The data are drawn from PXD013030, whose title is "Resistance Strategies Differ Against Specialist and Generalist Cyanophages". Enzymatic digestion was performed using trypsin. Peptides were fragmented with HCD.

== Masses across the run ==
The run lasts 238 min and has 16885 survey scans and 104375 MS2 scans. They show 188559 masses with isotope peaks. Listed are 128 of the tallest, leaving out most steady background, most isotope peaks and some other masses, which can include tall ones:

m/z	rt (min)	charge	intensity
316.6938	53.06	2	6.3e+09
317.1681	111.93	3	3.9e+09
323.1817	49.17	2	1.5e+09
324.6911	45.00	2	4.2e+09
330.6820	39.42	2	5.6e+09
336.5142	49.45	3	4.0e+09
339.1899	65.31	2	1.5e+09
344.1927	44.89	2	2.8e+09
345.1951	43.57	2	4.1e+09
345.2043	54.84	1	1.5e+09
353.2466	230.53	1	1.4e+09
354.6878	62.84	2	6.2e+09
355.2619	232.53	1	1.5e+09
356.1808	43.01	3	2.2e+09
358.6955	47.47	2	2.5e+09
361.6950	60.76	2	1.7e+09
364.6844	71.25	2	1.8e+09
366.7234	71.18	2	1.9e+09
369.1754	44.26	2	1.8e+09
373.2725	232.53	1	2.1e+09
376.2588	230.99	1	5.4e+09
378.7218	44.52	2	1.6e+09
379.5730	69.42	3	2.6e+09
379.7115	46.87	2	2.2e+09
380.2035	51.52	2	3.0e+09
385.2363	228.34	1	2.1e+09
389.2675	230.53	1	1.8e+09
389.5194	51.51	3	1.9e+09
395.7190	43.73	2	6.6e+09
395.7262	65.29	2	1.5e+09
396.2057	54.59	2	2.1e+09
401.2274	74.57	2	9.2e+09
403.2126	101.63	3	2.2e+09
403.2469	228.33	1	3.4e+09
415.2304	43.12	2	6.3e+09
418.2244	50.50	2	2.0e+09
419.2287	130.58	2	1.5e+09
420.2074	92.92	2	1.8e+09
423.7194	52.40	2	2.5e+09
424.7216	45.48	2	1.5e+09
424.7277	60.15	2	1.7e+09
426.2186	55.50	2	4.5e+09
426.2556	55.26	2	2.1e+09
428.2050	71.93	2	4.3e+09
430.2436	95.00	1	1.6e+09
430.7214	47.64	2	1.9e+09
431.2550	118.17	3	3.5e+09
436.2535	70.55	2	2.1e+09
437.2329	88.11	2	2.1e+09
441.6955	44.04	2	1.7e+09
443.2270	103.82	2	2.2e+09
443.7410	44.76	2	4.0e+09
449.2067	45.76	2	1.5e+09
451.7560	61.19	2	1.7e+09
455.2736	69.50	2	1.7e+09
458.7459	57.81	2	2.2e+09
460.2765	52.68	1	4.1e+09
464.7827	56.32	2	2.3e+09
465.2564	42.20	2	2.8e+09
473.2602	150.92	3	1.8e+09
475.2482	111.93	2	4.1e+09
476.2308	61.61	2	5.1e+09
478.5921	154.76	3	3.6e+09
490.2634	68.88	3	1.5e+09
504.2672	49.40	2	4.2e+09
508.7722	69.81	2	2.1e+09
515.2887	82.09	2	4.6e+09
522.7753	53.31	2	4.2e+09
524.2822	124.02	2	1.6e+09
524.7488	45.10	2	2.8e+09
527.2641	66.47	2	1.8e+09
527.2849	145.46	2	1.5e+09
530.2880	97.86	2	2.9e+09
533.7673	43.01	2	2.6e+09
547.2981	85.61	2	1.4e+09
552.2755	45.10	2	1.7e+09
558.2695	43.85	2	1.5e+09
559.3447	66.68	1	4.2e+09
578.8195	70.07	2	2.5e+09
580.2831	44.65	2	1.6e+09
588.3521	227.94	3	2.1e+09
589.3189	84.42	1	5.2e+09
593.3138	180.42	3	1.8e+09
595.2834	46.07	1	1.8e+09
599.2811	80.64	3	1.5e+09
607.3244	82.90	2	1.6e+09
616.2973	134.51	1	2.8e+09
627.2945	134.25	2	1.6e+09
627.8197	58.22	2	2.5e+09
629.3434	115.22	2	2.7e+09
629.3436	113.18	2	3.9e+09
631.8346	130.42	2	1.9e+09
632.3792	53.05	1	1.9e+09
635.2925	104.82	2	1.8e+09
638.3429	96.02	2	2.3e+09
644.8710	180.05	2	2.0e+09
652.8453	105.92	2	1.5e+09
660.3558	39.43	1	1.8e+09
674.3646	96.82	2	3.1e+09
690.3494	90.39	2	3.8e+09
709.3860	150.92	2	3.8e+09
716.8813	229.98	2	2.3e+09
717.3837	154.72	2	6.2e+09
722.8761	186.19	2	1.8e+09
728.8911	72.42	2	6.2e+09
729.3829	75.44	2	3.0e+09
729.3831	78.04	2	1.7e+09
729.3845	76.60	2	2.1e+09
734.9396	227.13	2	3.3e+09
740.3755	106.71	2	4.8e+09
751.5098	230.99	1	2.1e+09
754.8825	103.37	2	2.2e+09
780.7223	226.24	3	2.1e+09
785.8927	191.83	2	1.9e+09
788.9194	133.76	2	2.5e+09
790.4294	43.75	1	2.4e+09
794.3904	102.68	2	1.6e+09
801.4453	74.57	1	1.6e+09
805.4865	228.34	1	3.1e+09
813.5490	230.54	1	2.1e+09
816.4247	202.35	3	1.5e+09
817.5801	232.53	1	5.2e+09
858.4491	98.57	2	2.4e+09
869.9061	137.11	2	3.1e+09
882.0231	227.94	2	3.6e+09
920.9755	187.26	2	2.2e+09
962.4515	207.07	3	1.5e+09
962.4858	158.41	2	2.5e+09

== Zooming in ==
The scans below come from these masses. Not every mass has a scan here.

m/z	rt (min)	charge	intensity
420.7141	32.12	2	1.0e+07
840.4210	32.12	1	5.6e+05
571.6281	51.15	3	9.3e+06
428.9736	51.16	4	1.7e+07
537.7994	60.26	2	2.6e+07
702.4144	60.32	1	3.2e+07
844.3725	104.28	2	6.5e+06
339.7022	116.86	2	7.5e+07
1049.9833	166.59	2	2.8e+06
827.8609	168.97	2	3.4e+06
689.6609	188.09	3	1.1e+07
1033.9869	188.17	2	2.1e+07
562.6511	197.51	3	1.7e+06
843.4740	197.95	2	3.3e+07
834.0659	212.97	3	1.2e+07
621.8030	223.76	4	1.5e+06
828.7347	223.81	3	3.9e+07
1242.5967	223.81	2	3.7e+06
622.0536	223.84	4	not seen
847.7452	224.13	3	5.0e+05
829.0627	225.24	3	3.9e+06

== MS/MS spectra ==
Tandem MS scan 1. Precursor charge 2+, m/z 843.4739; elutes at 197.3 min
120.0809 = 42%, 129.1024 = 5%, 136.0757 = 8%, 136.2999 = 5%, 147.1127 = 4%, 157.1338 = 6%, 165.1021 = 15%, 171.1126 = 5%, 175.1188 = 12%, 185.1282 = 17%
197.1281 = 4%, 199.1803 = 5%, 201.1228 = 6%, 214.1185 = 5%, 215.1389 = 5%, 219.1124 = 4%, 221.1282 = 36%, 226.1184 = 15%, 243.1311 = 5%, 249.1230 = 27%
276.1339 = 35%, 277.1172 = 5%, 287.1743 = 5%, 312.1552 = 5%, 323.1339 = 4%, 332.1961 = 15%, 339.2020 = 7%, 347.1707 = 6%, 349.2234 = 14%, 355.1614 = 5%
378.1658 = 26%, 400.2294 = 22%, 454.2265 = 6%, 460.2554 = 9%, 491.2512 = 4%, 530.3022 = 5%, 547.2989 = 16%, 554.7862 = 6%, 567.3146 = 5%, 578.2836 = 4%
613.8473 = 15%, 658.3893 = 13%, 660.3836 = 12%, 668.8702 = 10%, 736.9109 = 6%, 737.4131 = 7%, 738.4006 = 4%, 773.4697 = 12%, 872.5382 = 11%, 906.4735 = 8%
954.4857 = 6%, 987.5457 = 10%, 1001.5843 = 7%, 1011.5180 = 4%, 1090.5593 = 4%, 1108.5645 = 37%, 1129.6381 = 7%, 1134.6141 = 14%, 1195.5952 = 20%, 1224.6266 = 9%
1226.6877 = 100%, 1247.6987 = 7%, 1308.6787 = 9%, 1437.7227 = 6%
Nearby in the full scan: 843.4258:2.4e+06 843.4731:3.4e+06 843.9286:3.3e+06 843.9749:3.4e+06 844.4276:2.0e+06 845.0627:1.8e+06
Explained peaks: 175.1188 = y1, 400.2294 = y3, 547.2989 = y4, 660.3836 = y5, 773.4697 = y6, 872.5382 = y7, 1001.5843 = y8, 1129.6381 = y10, 1226.6877 = y11, 613.8473 = y11++, 185.1282 = b2, 332.1961 = b3, 460.2554 = b4, 668.8702 = y12-H2O++, 157.1338 = a2, 219.1124 = internal AF, 226.1184 = internal QP, 276.1339 = internal FQ, 347.1707 = internal AFQ, 355.1614 = internal PGAE, 454.2265 = internal PGAEV, 567.3146 = internal PGAEVI, 120.0809 = imm. F
Best hit: LAFQPGAEVILFPQR, 0.99

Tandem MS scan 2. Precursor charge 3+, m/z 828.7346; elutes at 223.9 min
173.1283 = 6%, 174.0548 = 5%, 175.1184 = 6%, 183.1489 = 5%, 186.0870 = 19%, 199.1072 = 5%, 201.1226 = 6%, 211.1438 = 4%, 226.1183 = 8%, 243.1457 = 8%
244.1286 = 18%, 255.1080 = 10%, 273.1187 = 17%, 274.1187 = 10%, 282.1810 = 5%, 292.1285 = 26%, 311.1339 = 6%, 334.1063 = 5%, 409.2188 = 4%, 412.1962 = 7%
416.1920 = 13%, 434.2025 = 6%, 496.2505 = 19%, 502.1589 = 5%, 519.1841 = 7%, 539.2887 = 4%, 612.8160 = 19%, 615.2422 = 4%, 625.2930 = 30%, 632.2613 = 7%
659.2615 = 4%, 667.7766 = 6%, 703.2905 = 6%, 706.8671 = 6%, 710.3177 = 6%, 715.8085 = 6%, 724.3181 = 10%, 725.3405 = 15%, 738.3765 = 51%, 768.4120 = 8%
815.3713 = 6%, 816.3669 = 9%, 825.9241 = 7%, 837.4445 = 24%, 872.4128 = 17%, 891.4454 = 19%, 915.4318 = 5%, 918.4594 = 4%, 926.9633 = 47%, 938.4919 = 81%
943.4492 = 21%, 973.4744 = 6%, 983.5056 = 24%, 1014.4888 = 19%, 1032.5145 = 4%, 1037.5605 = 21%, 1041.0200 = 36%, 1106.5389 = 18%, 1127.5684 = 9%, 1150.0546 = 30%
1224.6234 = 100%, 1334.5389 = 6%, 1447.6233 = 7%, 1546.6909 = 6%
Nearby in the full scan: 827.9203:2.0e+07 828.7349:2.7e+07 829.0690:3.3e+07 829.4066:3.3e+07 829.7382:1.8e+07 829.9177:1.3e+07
Explained peaks: 175.1184 = y1, 409.2188 = y3, 496.2505 = y4, 625.2930 = y5, 738.3765 = y6, 837.4445 = y7, 938.4919 = y8, 1037.5605 = y9, 768.4120 = y13++, 825.9241 = y14++, 891.4454 = y15++, 926.9633 = y16++, 983.5056 = y17++, 1041.0200 = y18++, 1106.5389 = y19++, 1150.0546 = y20++, 186.0870 = b2, 273.1187 = b3, 519.1841 = b5, 1334.5389 = b12, 667.7766 = b12++, 1447.6233 = b13, 724.3181 = b13++, 1546.6909 = b14, 1032.5145 = y18-NH3++, 255.1080 = b3-H2O, 502.1589 = b5-NH3, 615.2422 = b6-NH3, 659.2615 = b12-NH3++, 715.8085 = b13-NH3++, 815.3713 = b15-H2O++, 173.1283 = internal VT-CO, 201.1226 = internal VT, 334.1063 = internal SMD
Best hit: ANSMDIAMDRDNLVTVIESAYR, 0.99

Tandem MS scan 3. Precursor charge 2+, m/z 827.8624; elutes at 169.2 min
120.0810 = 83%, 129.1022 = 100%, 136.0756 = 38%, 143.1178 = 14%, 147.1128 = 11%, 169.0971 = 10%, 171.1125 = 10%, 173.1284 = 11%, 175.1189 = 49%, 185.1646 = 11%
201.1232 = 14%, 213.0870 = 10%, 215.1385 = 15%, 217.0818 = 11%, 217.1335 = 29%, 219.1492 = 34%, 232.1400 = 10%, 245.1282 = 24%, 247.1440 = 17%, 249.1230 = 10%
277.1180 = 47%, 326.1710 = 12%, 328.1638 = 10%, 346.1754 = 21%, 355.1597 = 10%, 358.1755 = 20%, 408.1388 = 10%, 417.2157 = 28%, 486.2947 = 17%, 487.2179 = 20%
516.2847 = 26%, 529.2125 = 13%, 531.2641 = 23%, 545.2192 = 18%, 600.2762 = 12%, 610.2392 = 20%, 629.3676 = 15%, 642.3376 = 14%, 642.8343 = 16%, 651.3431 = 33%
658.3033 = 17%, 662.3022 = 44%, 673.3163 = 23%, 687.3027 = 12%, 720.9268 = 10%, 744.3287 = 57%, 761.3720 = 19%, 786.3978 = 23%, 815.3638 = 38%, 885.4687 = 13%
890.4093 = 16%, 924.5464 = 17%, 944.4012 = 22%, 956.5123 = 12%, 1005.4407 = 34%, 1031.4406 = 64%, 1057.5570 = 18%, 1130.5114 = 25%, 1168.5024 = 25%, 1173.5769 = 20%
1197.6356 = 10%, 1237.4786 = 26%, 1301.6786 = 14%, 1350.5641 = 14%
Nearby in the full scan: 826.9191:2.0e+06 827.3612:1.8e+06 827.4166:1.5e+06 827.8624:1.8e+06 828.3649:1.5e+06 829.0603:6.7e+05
Explained peaks: 175.1189 = y1, 417.2157 = y3, 531.2641 = y4, 662.3022 = y5, 761.3720 = y6, 890.4093 = y7, 1005.4407 = y8, 1168.5024 = y9, 358.1755 = b3, 487.2179 = b4, 408.1388 = internal EYD, 120.0810 = imm. F, 136.0756 = imm. Y
Best hit: (-17.03)-QVFEYDEVMNNQR, 0.99

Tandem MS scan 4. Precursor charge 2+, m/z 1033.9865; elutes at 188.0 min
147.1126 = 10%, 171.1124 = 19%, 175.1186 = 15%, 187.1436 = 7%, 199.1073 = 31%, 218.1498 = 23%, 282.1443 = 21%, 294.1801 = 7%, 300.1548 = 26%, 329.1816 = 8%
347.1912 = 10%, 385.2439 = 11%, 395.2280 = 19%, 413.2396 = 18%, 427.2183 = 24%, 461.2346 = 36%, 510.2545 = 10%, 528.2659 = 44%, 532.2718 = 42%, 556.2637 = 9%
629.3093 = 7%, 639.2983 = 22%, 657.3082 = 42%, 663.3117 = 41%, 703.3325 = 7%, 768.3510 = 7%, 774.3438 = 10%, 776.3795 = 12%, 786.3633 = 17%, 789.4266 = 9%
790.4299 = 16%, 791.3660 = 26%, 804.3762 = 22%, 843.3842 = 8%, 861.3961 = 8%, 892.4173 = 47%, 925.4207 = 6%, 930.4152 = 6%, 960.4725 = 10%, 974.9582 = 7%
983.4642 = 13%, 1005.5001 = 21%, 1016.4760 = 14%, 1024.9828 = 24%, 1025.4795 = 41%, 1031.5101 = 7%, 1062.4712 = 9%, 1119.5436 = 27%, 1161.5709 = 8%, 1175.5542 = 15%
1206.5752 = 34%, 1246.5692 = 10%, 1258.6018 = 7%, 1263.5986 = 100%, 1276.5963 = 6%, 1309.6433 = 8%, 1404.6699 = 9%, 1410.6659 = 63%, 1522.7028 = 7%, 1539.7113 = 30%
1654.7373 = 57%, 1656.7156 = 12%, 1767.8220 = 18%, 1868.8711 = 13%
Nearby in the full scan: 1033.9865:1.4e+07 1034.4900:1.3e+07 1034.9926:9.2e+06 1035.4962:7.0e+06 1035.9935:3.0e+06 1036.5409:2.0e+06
Explained peaks: 147.1126 = y1, 218.1498 = y2, 347.1912 = y3, 461.2346 = y4, 532.2718 = y5, 663.3117 = y6, 791.3660 = y7, 892.4173 = y8, 1005.5001 = y9, 1119.5436 = y10, 1206.5752 = y11, 1263.5986 = y12, 1410.6659 = y13, 1539.7113 = y14, 1654.7373 = y15, 1767.8220 = y16, 1868.8711 = y17, 983.4642 = y18++, 199.1073 = b2, 300.1548 = b3, 413.2396 = b4, 528.2659 = b5, 657.3082 = b6, 804.3762 = b7, 861.3961 = b8, 1062.4712 = b10, 1175.5542 = b11, 1276.5963 = b12, 1404.6699 = b13, 329.1816 = y3-H2O, 774.3438 = y7-NH3, 1246.5692 = y12-NH3, 974.9582 = y18-NH3++, 282.1443 = b3-H2O, 395.2280 = b4-H2O, 510.2545 = b5-H2O, 639.2983 = b6-H2O, 786.3633 = b7-H2O, 843.3842 = b8-H2O, 930.4152 = b9-H2O, 1258.6018 = b12-H2O, 171.1124 = a2, 385.2439 = a4, 629.3093 = a6, 776.3795 = a7, 1024.9828 = prec-H2O++, 1025.4795 = prec-NH3++, 427.2183 = internal PTLD, 556.2637 = internal PTLDE, 703.3325 = internal PTLDEF
Best hit: TPTLDEFGSNLTQMANEAK, 0.99

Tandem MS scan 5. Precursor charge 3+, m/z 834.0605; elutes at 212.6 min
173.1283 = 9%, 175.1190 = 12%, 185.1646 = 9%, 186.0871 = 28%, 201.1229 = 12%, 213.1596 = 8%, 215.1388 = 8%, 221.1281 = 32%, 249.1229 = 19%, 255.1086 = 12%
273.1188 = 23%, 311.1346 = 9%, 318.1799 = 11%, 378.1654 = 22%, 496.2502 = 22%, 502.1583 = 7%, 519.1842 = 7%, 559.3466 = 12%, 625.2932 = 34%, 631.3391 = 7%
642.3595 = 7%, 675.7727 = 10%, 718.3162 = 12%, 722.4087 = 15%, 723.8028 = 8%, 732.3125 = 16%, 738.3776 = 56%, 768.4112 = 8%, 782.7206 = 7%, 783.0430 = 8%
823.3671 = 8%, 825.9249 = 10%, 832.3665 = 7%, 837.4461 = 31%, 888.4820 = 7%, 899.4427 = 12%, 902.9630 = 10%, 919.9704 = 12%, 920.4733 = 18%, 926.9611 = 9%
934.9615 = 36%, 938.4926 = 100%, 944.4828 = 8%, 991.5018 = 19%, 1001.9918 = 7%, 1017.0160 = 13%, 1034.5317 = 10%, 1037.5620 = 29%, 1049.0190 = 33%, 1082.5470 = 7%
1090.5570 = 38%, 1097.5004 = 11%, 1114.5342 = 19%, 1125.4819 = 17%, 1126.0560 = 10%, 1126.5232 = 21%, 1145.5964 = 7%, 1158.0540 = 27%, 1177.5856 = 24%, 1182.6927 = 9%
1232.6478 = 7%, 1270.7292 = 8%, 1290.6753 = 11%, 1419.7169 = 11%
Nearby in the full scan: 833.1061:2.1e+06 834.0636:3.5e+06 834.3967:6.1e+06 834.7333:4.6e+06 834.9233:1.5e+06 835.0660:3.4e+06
Compared with scan 2, the neutral mass is about 15.98 Da heavier. The peaks in common include that scan's y4, y5, y6, y7, y8, y9, y13++ and y14++. Moved by the same mass, divided by the ion's charge: that scan's b12++ to 675.7727, b13++ to 732.3125, y15++ to 899.4427, y16++ to 934.9615, y17++ to 991.5018.
Explained peaks: 175.1190 = y1, 496.2502 = y4, 625.2932 = y5, 738.3776 = y6, 837.4461 = y7, 938.4926 = y8, 1037.5620 = y9, 768.4112 = y13++, 825.9249 = y14++, 899.4427 = y15++, 934.9615 = y16++, 991.5018 = y17++, 1049.0190 = y18++, 1114.5342 = y19++, 1158.0540 = y20++, 186.0871 = b2, 273.1188 = b3, 519.1842 = b5, 675.7727 = b12++, 732.3125 = b13++, 832.3665 = b15++, 902.9630 = y16-CH4SO++, 1017.0160 = y18-CH4SO++, 1126.0560 = y20-CH4SO++, 255.1086 = b3-H2O, 502.1583 = b5-NH3, 723.8028 = b13-NH3++, 823.3671 = b15-H2O++, 173.1283 = internal VT-CO, 185.1646 = internal LV-CO, 201.1229 = internal VT, 213.1596 = internal LV
Best hit: ANSMDIAM(+15.99)DRDNLVTVIESAYR, 0.90

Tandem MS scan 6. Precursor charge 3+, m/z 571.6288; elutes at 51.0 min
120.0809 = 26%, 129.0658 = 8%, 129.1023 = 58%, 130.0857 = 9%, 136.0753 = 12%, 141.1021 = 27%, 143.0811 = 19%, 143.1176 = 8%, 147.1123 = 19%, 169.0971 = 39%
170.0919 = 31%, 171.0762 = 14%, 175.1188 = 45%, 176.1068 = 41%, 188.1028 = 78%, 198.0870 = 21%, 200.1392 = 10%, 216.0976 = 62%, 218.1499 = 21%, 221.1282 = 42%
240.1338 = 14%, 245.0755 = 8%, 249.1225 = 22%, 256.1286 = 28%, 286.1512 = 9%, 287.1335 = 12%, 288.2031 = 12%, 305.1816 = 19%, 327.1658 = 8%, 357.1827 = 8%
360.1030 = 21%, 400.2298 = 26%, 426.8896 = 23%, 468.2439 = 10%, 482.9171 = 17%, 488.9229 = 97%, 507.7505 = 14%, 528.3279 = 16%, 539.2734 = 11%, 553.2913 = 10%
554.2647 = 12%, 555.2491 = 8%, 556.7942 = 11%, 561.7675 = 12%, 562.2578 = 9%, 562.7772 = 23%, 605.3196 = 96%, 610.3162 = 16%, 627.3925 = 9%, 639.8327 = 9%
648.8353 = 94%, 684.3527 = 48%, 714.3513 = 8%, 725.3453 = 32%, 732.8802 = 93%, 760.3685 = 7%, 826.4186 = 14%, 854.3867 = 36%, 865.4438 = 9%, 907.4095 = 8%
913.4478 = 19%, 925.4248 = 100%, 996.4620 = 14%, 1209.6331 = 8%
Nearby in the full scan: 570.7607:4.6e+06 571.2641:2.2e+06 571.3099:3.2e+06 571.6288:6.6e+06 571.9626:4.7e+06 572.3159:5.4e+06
Explained peaks: 175.1188 = y1, 400.2298 = y3, 528.3279 = y4, 627.3925 = y5, 556.7942 = y10++, 1209.6331 = y11, 605.3196 = y11++, 648.8353 = y12++, 684.3527 = y13++, 732.8802 = y14++, 488.9229 = y14+++, 249.1225 = b2, 286.1512 = y2-NH3, 639.8327 = y12-H2O++, 221.1282 = a2, 256.1286 = internal PAS, 120.0809 = imm. F
Best hit: FTPASPSSSSHVKPQR, 0.99

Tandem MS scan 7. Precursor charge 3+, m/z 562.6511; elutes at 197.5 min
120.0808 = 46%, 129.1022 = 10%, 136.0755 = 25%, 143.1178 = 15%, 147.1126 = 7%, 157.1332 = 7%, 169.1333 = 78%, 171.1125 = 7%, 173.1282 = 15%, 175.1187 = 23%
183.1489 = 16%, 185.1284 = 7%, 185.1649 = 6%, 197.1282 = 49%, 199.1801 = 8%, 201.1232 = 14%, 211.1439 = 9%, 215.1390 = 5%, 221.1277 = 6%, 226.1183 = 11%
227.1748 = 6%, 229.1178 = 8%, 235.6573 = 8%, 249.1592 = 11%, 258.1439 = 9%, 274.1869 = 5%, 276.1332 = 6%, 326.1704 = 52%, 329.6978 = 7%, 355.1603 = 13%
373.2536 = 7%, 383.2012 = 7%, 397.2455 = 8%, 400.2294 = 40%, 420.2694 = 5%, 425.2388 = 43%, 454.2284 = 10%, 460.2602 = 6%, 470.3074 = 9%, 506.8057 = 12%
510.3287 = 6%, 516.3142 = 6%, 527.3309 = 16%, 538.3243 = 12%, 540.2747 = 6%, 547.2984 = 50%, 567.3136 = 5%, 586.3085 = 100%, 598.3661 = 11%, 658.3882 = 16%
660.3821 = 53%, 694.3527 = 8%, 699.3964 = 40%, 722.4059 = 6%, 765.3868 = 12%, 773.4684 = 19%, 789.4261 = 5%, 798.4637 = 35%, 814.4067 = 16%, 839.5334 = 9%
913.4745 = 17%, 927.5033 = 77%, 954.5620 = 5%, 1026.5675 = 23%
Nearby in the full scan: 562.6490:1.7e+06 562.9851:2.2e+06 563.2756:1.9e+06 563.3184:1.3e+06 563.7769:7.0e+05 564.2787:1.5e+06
The same neutral mass as scan 1, in a different charge state and at about the same time. Recurring here: that scan's b2, b4, y1, y3, y4, y5 and y6.
Explained peaks: 175.1187 = y1, 400.2294 = y3, 547.2984 = y4, 660.3821 = y5, 773.4684 = y6, 185.1284 = b2, 460.2602 = b4, 814.4067 = b8, 913.4745 = b9, 1026.5675 = b10, 383.2012 = y3-NH3, 540.2747 = b5-NH3, 157.1332 = a2, 226.1183 = internal PGA, 355.1603 = internal PGAE, 454.2284 = internal PGAEV, 567.3136 = internal PGAEVI, 120.0808 = imm. F
Best hit: LAFQPGAEVILFPQR, 0.99

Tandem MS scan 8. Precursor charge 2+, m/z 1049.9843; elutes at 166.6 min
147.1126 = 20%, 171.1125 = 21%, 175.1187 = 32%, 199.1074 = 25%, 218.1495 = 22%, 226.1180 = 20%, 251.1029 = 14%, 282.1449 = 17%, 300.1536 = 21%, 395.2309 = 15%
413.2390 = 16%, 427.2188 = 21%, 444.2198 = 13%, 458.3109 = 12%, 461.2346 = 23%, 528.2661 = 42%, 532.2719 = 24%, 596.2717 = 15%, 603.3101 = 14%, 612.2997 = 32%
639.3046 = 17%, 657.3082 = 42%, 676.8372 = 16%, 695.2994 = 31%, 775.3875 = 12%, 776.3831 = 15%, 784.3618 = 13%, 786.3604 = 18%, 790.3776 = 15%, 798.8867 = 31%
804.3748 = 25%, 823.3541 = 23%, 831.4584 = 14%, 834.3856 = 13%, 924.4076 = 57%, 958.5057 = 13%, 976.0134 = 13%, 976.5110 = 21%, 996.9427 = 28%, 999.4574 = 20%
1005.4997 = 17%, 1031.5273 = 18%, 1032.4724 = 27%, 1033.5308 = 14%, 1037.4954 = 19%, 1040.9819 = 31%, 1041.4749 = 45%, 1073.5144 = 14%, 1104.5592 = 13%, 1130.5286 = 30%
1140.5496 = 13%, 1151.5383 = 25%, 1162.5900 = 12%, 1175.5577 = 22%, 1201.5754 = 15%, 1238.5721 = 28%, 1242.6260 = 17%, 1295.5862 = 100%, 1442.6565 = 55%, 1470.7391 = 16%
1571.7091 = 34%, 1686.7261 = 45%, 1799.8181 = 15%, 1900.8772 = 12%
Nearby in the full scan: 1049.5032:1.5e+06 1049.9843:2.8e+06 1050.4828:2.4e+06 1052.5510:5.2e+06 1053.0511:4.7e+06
Against scan 4, the neutral mass is about 32.00 Da heavier. Recurring here: scan 4's b5, b6, b7, b11, y1, y2, y4 and y5. Moved by the same mass: that scan's y6 to 695.2994, y7 to 823.3541, y8 to 924.4076, y9 to 1037.4954, y10 to 1151.5383.
Explained peaks: 147.1126 = y1, 218.1495 = y2, 461.2346 = y4, 532.2719 = y5, 695.2994 = y6, 823.3541 = y7, 924.4076 = y8, 1037.4954 = y9, 1151.5383 = y10, 1238.5721 = y11, 1295.5862 = y12, 1442.6565 = y13, 1571.7091 = y14, 786.3604 = y14++, 1686.7261 = y15, 1799.8181 = y16, 999.4574 = y18++, 199.1074 = b2, 300.1536 = b3, 413.2390 = b4, 528.2661 = b5, 657.3082 = b6, 804.3748 = b7, 1175.5577 = b11, 282.1449 = b3-H2O, 395.2309 = b4-H2O, 171.1125 = a2, 776.3831 = a7, 1040.9819 = prec-H2O++, 1041.4749 = prec-NH3++, 427.2188 = internal PTLD
Best hit: TPTLDEFGSNLTQM(+31.99)ANEAK, 0.90

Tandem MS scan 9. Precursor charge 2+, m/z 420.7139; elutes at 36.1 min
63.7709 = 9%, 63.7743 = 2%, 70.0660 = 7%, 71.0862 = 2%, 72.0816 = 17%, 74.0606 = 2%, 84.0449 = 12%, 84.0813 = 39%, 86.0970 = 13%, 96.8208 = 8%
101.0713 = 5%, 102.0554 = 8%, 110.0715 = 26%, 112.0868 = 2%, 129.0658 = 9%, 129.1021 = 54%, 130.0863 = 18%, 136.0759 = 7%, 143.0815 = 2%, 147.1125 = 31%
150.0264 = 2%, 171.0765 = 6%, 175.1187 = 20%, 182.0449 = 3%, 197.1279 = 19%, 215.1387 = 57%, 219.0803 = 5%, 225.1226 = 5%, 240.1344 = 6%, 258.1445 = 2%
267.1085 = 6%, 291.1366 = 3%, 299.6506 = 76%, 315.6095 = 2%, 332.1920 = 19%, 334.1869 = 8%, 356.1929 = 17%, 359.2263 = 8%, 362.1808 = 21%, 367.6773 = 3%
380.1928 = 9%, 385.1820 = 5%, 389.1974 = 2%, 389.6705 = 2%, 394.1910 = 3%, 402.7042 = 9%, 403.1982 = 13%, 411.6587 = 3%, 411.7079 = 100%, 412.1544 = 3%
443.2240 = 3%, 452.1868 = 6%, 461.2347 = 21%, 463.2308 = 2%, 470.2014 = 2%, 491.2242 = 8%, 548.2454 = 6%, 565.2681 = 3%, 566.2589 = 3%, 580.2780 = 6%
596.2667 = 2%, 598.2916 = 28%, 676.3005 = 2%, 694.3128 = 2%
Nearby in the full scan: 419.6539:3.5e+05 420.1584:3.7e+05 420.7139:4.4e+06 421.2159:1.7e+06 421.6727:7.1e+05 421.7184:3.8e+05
Explained peaks: 147.1125 = y1, 332.1920 = y3, 461.2347 = y4, 598.2916 = y5, 299.6506 = y5++, 356.1929 = y6++, 380.1928 = b3, 566.2589 = b5, 694.3128 = b6, 129.1021 = y1-H2O, 130.0863 = y1-NH3, 258.1445 = y2-NH3, 443.2240 = y4-H2O, 580.2780 = y5-H2O, 291.1366 = y5-NH3++, 225.1226 = b2-H2O, 362.1808 = b3-H2O, 491.2242 = b4-H2O, 548.2454 = b5-H2O, 676.3005 = b6-H2O, 102.0554 = a1, 215.1387 = a2, 411.7079 = prec-H2O++, 267.1085 = internal HE, 452.1868 = internal HEGQ, 84.0449 = imm. E-H2O, 84.0813 = imm. K-NH3, 86.0970 = imm. L/I, 101.0713 = imm. Q, 110.0715 = imm. H
Best hit: EIHEGQK, 0.99

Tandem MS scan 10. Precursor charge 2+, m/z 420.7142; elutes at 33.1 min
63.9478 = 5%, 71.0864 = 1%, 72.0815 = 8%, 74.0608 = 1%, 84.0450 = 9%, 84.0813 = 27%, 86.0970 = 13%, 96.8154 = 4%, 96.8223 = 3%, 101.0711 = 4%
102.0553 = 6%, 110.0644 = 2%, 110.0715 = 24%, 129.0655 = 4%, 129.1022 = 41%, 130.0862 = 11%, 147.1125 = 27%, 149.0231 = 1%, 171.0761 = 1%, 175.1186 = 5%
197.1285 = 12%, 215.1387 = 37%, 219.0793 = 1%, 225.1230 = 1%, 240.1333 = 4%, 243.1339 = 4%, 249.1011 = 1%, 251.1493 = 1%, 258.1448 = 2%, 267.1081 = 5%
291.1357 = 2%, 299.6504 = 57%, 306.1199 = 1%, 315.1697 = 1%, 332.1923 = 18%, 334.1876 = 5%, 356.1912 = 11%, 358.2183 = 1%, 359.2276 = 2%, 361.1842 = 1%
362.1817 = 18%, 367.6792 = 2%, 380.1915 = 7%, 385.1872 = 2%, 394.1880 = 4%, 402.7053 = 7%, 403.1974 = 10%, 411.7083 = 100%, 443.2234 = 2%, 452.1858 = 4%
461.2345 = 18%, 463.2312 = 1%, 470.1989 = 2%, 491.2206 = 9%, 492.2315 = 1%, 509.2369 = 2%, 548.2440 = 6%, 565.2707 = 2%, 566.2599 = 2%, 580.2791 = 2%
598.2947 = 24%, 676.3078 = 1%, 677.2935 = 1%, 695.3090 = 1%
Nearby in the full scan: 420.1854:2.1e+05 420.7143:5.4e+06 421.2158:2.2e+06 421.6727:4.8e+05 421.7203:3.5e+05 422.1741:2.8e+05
Same precursor as scan 9, but 3 min earlier. Recurring here: scan 9's b3, b5, y1, y3, y4, y5, y5++ and y6++.
Explained peaks: 147.1125 = y1, 332.1923 = y3, 461.2345 = y4, 598.2947 = y5, 299.6504 = y5++, 356.1912 = y6++, 243.1339 = b2, 380.1915 = b3, 509.2369 = b4, 566.2599 = b5, 129.1022 = y1-H2O, 130.0862 = y1-NH3, 258.1448 = y2-NH3, 315.1697 = y3-NH3, 443.2234 = y4-H2O, 580.2791 = y5-H2O, 291.1357 = y5-NH3++, 225.1230 = b2-H2O, 362.1817 = b3-H2O, 491.2206 = b4-H2O, 548.2440 = b5-H2O, 676.3078 = b6-H2O, 677.2935 = b6-NH3, 102.0553 = a1, 215.1387 = a2, 411.7083 = prec-H2O++, 251.1493 = internal IH, 267.1081 = internal HE, 452.1858 = internal HEGQ, 84.0450 = imm. E-H2O, 84.0813 = imm. K-NH3, 86.0970 = imm. L/I, 101.0711 = imm. Q, 110.0715 = imm. H
Best hit: EIHEGQK, 0.99

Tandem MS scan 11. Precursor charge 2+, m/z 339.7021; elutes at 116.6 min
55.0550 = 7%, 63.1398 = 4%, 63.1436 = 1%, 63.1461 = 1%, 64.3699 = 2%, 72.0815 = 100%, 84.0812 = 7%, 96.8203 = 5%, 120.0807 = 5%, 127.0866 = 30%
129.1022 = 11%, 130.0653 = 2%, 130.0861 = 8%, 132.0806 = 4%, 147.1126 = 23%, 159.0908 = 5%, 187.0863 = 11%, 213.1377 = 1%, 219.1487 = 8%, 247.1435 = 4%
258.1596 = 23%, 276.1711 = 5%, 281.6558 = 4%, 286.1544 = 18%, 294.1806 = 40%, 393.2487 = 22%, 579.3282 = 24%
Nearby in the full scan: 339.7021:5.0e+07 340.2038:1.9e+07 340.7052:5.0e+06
Explained peaks: none
Best hit: unknown

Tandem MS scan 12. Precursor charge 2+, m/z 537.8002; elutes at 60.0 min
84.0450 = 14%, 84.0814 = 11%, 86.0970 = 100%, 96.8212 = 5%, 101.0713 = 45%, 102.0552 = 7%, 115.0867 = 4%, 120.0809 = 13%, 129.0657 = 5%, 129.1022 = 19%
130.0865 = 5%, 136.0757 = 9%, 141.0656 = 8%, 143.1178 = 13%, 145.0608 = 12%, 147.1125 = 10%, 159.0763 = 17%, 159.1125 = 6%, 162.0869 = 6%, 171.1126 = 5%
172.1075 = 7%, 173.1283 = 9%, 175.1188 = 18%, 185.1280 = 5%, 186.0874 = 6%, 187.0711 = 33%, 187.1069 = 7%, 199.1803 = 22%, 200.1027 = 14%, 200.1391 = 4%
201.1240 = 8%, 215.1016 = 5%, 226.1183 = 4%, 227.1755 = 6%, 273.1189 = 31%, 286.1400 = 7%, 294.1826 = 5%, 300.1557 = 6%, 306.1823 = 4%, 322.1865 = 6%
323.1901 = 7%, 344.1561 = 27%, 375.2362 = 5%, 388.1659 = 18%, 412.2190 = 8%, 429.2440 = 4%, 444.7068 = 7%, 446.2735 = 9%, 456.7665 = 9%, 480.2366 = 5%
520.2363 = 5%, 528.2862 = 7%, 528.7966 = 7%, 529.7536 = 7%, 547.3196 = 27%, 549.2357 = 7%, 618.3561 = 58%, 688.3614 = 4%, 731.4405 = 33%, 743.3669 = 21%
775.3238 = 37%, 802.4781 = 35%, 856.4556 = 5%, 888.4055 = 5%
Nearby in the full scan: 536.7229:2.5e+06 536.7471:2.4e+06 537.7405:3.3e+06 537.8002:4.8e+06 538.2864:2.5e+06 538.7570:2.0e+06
Explained peaks: 175.1188 = y1, 375.2362 = y3, 446.2735 = y4, 547.3196 = y5, 618.3561 = y6, 731.4405 = y7, 802.4781 = y8, 145.0608 = b2, 273.1189 = b3, 344.1561 = b4, 429.2440 = y4-NH3, 456.7665 = y9-H2O++, 528.7966 = prec-H2O++, 172.1075 = internal QA-CO, 173.1283 = internal TV-CO, 185.1280 = internal AL, 186.0874 = internal GQ, 200.1027 = internal QA, 201.1240 = internal TV, 84.0450 = imm. Q-NH3, 86.0970 = imm. L/I, 101.0713 = imm. Q
Best hit: SGQALATATVR, 0.99

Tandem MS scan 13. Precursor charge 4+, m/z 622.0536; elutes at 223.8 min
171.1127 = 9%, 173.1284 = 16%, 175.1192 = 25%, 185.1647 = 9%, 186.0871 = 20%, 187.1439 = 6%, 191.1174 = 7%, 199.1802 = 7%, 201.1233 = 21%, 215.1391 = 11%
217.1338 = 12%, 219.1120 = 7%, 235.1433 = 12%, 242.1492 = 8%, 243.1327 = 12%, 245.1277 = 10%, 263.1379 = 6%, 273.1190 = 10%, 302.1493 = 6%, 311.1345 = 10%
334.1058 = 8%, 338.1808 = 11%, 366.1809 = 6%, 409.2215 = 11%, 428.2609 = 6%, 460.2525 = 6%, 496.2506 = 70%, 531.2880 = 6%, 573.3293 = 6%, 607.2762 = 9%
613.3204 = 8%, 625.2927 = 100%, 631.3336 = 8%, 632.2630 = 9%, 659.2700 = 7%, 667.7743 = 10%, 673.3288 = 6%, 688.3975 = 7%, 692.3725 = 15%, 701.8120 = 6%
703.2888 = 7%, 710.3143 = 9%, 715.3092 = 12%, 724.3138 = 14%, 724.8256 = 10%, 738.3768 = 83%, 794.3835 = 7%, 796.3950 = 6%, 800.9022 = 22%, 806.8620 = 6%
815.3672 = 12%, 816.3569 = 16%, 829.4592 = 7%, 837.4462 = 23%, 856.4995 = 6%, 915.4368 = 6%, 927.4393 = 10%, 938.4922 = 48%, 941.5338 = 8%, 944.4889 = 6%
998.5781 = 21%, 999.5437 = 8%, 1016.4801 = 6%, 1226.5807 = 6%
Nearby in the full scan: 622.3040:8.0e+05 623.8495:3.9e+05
Explained peaks: 175.1192 = y1, 338.1808 = y2, 409.2215 = y3, 496.2506 = y4, 625.2927 = y5, 738.3768 = y6, 837.4462 = y7, 938.4922 = y8, 186.0871 = b2, 273.1190 = b3, 667.7743 = b12++, 724.3138 = b13++, 607.2762 = y5-H2O, 715.3092 = b13-H2O++, 815.3672 = b15-H2O++, 173.1284 = internal VT-CO, 201.1233 = internal VT, 215.1391 = internal IE-CO, 243.1327 = internal IE, 334.1058 = internal SMD
Best hit: ANSMDIAMDRDNLVTVIESAYR as its M+1 isotope, 0.99

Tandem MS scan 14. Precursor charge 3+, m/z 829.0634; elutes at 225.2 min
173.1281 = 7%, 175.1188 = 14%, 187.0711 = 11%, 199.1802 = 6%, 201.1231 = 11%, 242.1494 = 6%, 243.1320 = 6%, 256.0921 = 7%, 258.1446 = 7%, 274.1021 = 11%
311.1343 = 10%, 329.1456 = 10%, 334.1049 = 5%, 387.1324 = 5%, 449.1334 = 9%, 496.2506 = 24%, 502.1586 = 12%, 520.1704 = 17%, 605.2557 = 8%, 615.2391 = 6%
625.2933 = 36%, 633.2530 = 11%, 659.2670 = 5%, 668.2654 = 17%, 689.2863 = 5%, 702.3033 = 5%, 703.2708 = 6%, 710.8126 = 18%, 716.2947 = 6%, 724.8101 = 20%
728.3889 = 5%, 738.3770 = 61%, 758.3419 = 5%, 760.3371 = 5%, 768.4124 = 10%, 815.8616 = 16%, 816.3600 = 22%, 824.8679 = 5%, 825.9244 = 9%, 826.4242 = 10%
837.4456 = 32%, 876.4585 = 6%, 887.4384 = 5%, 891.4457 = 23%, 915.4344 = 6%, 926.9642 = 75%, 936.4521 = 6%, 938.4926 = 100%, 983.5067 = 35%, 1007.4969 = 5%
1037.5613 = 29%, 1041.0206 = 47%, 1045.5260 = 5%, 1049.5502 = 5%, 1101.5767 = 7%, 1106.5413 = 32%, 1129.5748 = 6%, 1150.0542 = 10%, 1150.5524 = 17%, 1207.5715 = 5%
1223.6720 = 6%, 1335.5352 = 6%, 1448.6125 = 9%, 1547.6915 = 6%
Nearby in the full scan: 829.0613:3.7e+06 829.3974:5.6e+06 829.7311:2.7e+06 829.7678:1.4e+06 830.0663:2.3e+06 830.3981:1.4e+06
Against scan 2, the neutral mass is about 0.99 Da heavier. Recurring here: scan 2's y13++, y14++, y15++, y16++, y17++, y18++, y19++ and y20++. Shifted by that mass, divided by the ion's charge: scan 2's b2 to 187.0711, b3 to 274.1021, b5 to 520.1704, b12 to 1335.5352, b12++ to 668.2654.
Explained peaks: 175.1188 = y1, 496.2506 = y4, 625.2933 = y5, 738.3770 = y6, 837.4456 = y7, 938.4926 = y8, 1037.5613 = y9, 768.4124 = y13++, 825.9244 = y14++, 891.4457 = y15++, 926.9642 = y16++, 983.5067 = y17++, 1041.0206 = y18++, 1106.5413 = y19++, 1150.0542 = y20++, 1207.5715 = y21++, 187.0711 = b2, 274.1021 = b3, 520.1704 = b5, 633.2530 = b6, 1335.5352 = b12, 668.2654 = b12++, 1448.6125 = b13, 724.8101 = b13++, 1547.6915 = b14, 824.8679 = b15++, 256.0921 = b3-H2O, 387.1324 = b4-H2O, 502.1586 = b5-H2O, 615.2391 = b6-H2O, 659.2670 = b12-H2O++, 716.2947 = b13-NH3++, 815.8616 = b15-H2O++, 816.3600 = b15-NH3++, 605.2557 = a6, 173.1281 = internal VT-CO, 201.1231 = internal VT, 243.1320 = internal IE, 334.1049 = internal N(+0.98)SM, 449.1334 = internal N(+0.98)SMD, 826.4242 = y14++ isotope, 1150.5524 = y20++ isotope
Best hit: AN(+0.98)SMDIAMDRDNLVTVIESAYR, 0.98

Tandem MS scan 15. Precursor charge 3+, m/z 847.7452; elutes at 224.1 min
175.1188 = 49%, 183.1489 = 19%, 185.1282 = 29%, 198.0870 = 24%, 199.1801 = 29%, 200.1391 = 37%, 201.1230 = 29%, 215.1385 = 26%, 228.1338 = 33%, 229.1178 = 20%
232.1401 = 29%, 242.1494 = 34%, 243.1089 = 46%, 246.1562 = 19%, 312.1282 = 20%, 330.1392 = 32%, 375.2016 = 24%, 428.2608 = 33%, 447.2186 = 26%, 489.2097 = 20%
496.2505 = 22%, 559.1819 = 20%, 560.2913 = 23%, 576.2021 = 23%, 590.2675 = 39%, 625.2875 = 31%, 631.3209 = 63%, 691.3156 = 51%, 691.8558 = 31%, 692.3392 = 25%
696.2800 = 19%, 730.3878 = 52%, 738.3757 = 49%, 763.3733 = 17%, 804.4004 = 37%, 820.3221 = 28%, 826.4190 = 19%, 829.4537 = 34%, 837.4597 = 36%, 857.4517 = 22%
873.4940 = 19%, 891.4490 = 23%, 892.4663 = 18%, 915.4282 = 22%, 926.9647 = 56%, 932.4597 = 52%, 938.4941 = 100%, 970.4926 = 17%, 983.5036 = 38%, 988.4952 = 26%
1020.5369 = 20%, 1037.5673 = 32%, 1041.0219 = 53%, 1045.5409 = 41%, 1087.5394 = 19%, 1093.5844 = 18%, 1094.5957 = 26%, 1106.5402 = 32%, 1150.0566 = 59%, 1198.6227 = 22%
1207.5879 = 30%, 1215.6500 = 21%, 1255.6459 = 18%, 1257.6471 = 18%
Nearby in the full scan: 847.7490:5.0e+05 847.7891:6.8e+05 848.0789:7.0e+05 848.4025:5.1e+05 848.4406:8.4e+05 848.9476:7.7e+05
Explained peaks: 175.1188 = y1, 496.2505 = y4, 625.2875 = y5, 738.3757 = y6, 837.4597 = y7, 938.4941 = y8, 1037.5673 = y9, 891.4490 = y15++, 926.9647 = y16++, 983.5036 = y17++, 1041.0219 = y18++, 1106.5402 = y19++, 1150.0566 = y20++, 243.1089 = b2, 330.1392 = b3, 576.2021 = b5, 696.2800 = b12++, 1020.5369 = y9-NH3, 312.1282 = b3-H2O, 559.1819 = b5-NH3
Best hit: (+57.02)-ANSMDIAMDRDNLVTVIESAYR, 0.35

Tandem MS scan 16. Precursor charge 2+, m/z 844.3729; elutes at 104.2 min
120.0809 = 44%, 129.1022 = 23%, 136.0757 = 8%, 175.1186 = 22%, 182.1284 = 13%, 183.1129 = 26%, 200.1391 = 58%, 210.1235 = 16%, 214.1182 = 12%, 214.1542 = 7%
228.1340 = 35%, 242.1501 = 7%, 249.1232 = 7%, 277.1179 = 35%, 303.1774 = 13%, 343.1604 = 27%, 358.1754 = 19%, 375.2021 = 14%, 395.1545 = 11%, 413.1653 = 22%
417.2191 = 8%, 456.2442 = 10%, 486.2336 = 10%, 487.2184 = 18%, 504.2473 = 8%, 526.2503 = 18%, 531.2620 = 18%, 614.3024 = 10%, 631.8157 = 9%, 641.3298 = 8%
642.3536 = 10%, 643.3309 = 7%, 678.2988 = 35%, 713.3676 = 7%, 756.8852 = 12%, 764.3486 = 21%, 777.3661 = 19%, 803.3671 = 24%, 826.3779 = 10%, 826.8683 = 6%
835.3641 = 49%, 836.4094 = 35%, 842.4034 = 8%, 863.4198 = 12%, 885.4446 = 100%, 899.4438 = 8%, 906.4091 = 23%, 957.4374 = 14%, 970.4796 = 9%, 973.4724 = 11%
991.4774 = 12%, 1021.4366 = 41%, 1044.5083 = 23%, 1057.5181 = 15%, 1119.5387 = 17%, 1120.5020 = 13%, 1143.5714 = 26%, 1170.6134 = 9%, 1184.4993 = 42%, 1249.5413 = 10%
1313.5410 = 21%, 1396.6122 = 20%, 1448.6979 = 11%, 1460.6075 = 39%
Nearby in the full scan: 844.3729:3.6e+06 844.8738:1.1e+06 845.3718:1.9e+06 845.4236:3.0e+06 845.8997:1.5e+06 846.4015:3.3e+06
Relative to scan 3, the neutral mass is about 33.02 Da heavier. The peaks in common include that scan's y1, y3 and y4.
Explained peaks: 175.1186 = y1, 303.1774 = y2, 417.2191 = y3, 531.2620 = y4, 678.2988 = y5, 777.3661 = y6, 906.4091 = y7, 1021.4366 = y8, 1184.4993 = y9, 1313.5410 = y10, 1460.6075 = y11, 228.1340 = b2, 375.2021 = b3, 504.2473 = b4, 614.3024 = y5-CH4SO, 713.3676 = y6-CH4SO, 957.4374 = y8-CH4SO, 1120.5020 = y9-CH4SO, 1249.5413 = y10-CH4SO, 1396.6122 = y11-CH4SO, 210.1235 = b2-H2O, 358.1754 = b3-NH3, 486.2336 = b4-H2O, 487.2184 = b4-NH3, 200.1391 = a2, 835.3641 = prec-H2O++, 249.1232 = internal FE-CO, 277.1179 = internal FE, 120.0809 = imm. F, 136.0757 = imm. Y
Best hit: QVFEYDEVM(+15.99)NNQR, 0.99

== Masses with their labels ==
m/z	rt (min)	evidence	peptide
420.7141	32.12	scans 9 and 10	EIHEGQK
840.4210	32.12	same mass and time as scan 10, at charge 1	EIHEGQK
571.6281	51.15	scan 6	FTPASPSSSSHVKPQR
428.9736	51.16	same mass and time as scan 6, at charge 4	FTPASPSSSSHVKPQR
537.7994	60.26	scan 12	SGQALATATVR
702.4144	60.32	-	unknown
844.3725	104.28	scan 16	QVFEYDEVM(+15.99)NNQR
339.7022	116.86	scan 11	unknown
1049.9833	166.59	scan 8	TPTLDEFGSNLTQM(+31.99)ANEAK
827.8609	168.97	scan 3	(-17.03)-QVFEYDEVMNNQR
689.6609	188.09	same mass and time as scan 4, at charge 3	TPTLDEFGSNLTQMANEAK
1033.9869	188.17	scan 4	TPTLDEFGSNLTQMANEAK
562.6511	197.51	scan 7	LAFQPGAEVILFPQR
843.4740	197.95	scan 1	LAFQPGAEVILFPQR
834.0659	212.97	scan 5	ANSMDIAM(+15.99)DRDNLVTVIESAYR
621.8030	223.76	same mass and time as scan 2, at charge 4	ANSMDIAMDRDNLVTVIESAYR
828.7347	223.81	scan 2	ANSMDIAMDRDNLVTVIESAYR
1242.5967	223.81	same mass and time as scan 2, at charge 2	ANSMDIAMDRDNLVTVIESAYR
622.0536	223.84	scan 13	ANSMDIAMDRDNLVTVIESAYR as its M+1 isotope
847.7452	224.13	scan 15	(+57.02)-ANSMDIAMDRDNLVTVIESAYR (only a guess)
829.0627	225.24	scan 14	AN(+0.98)SMDIAMDRDNLVTVIESAYR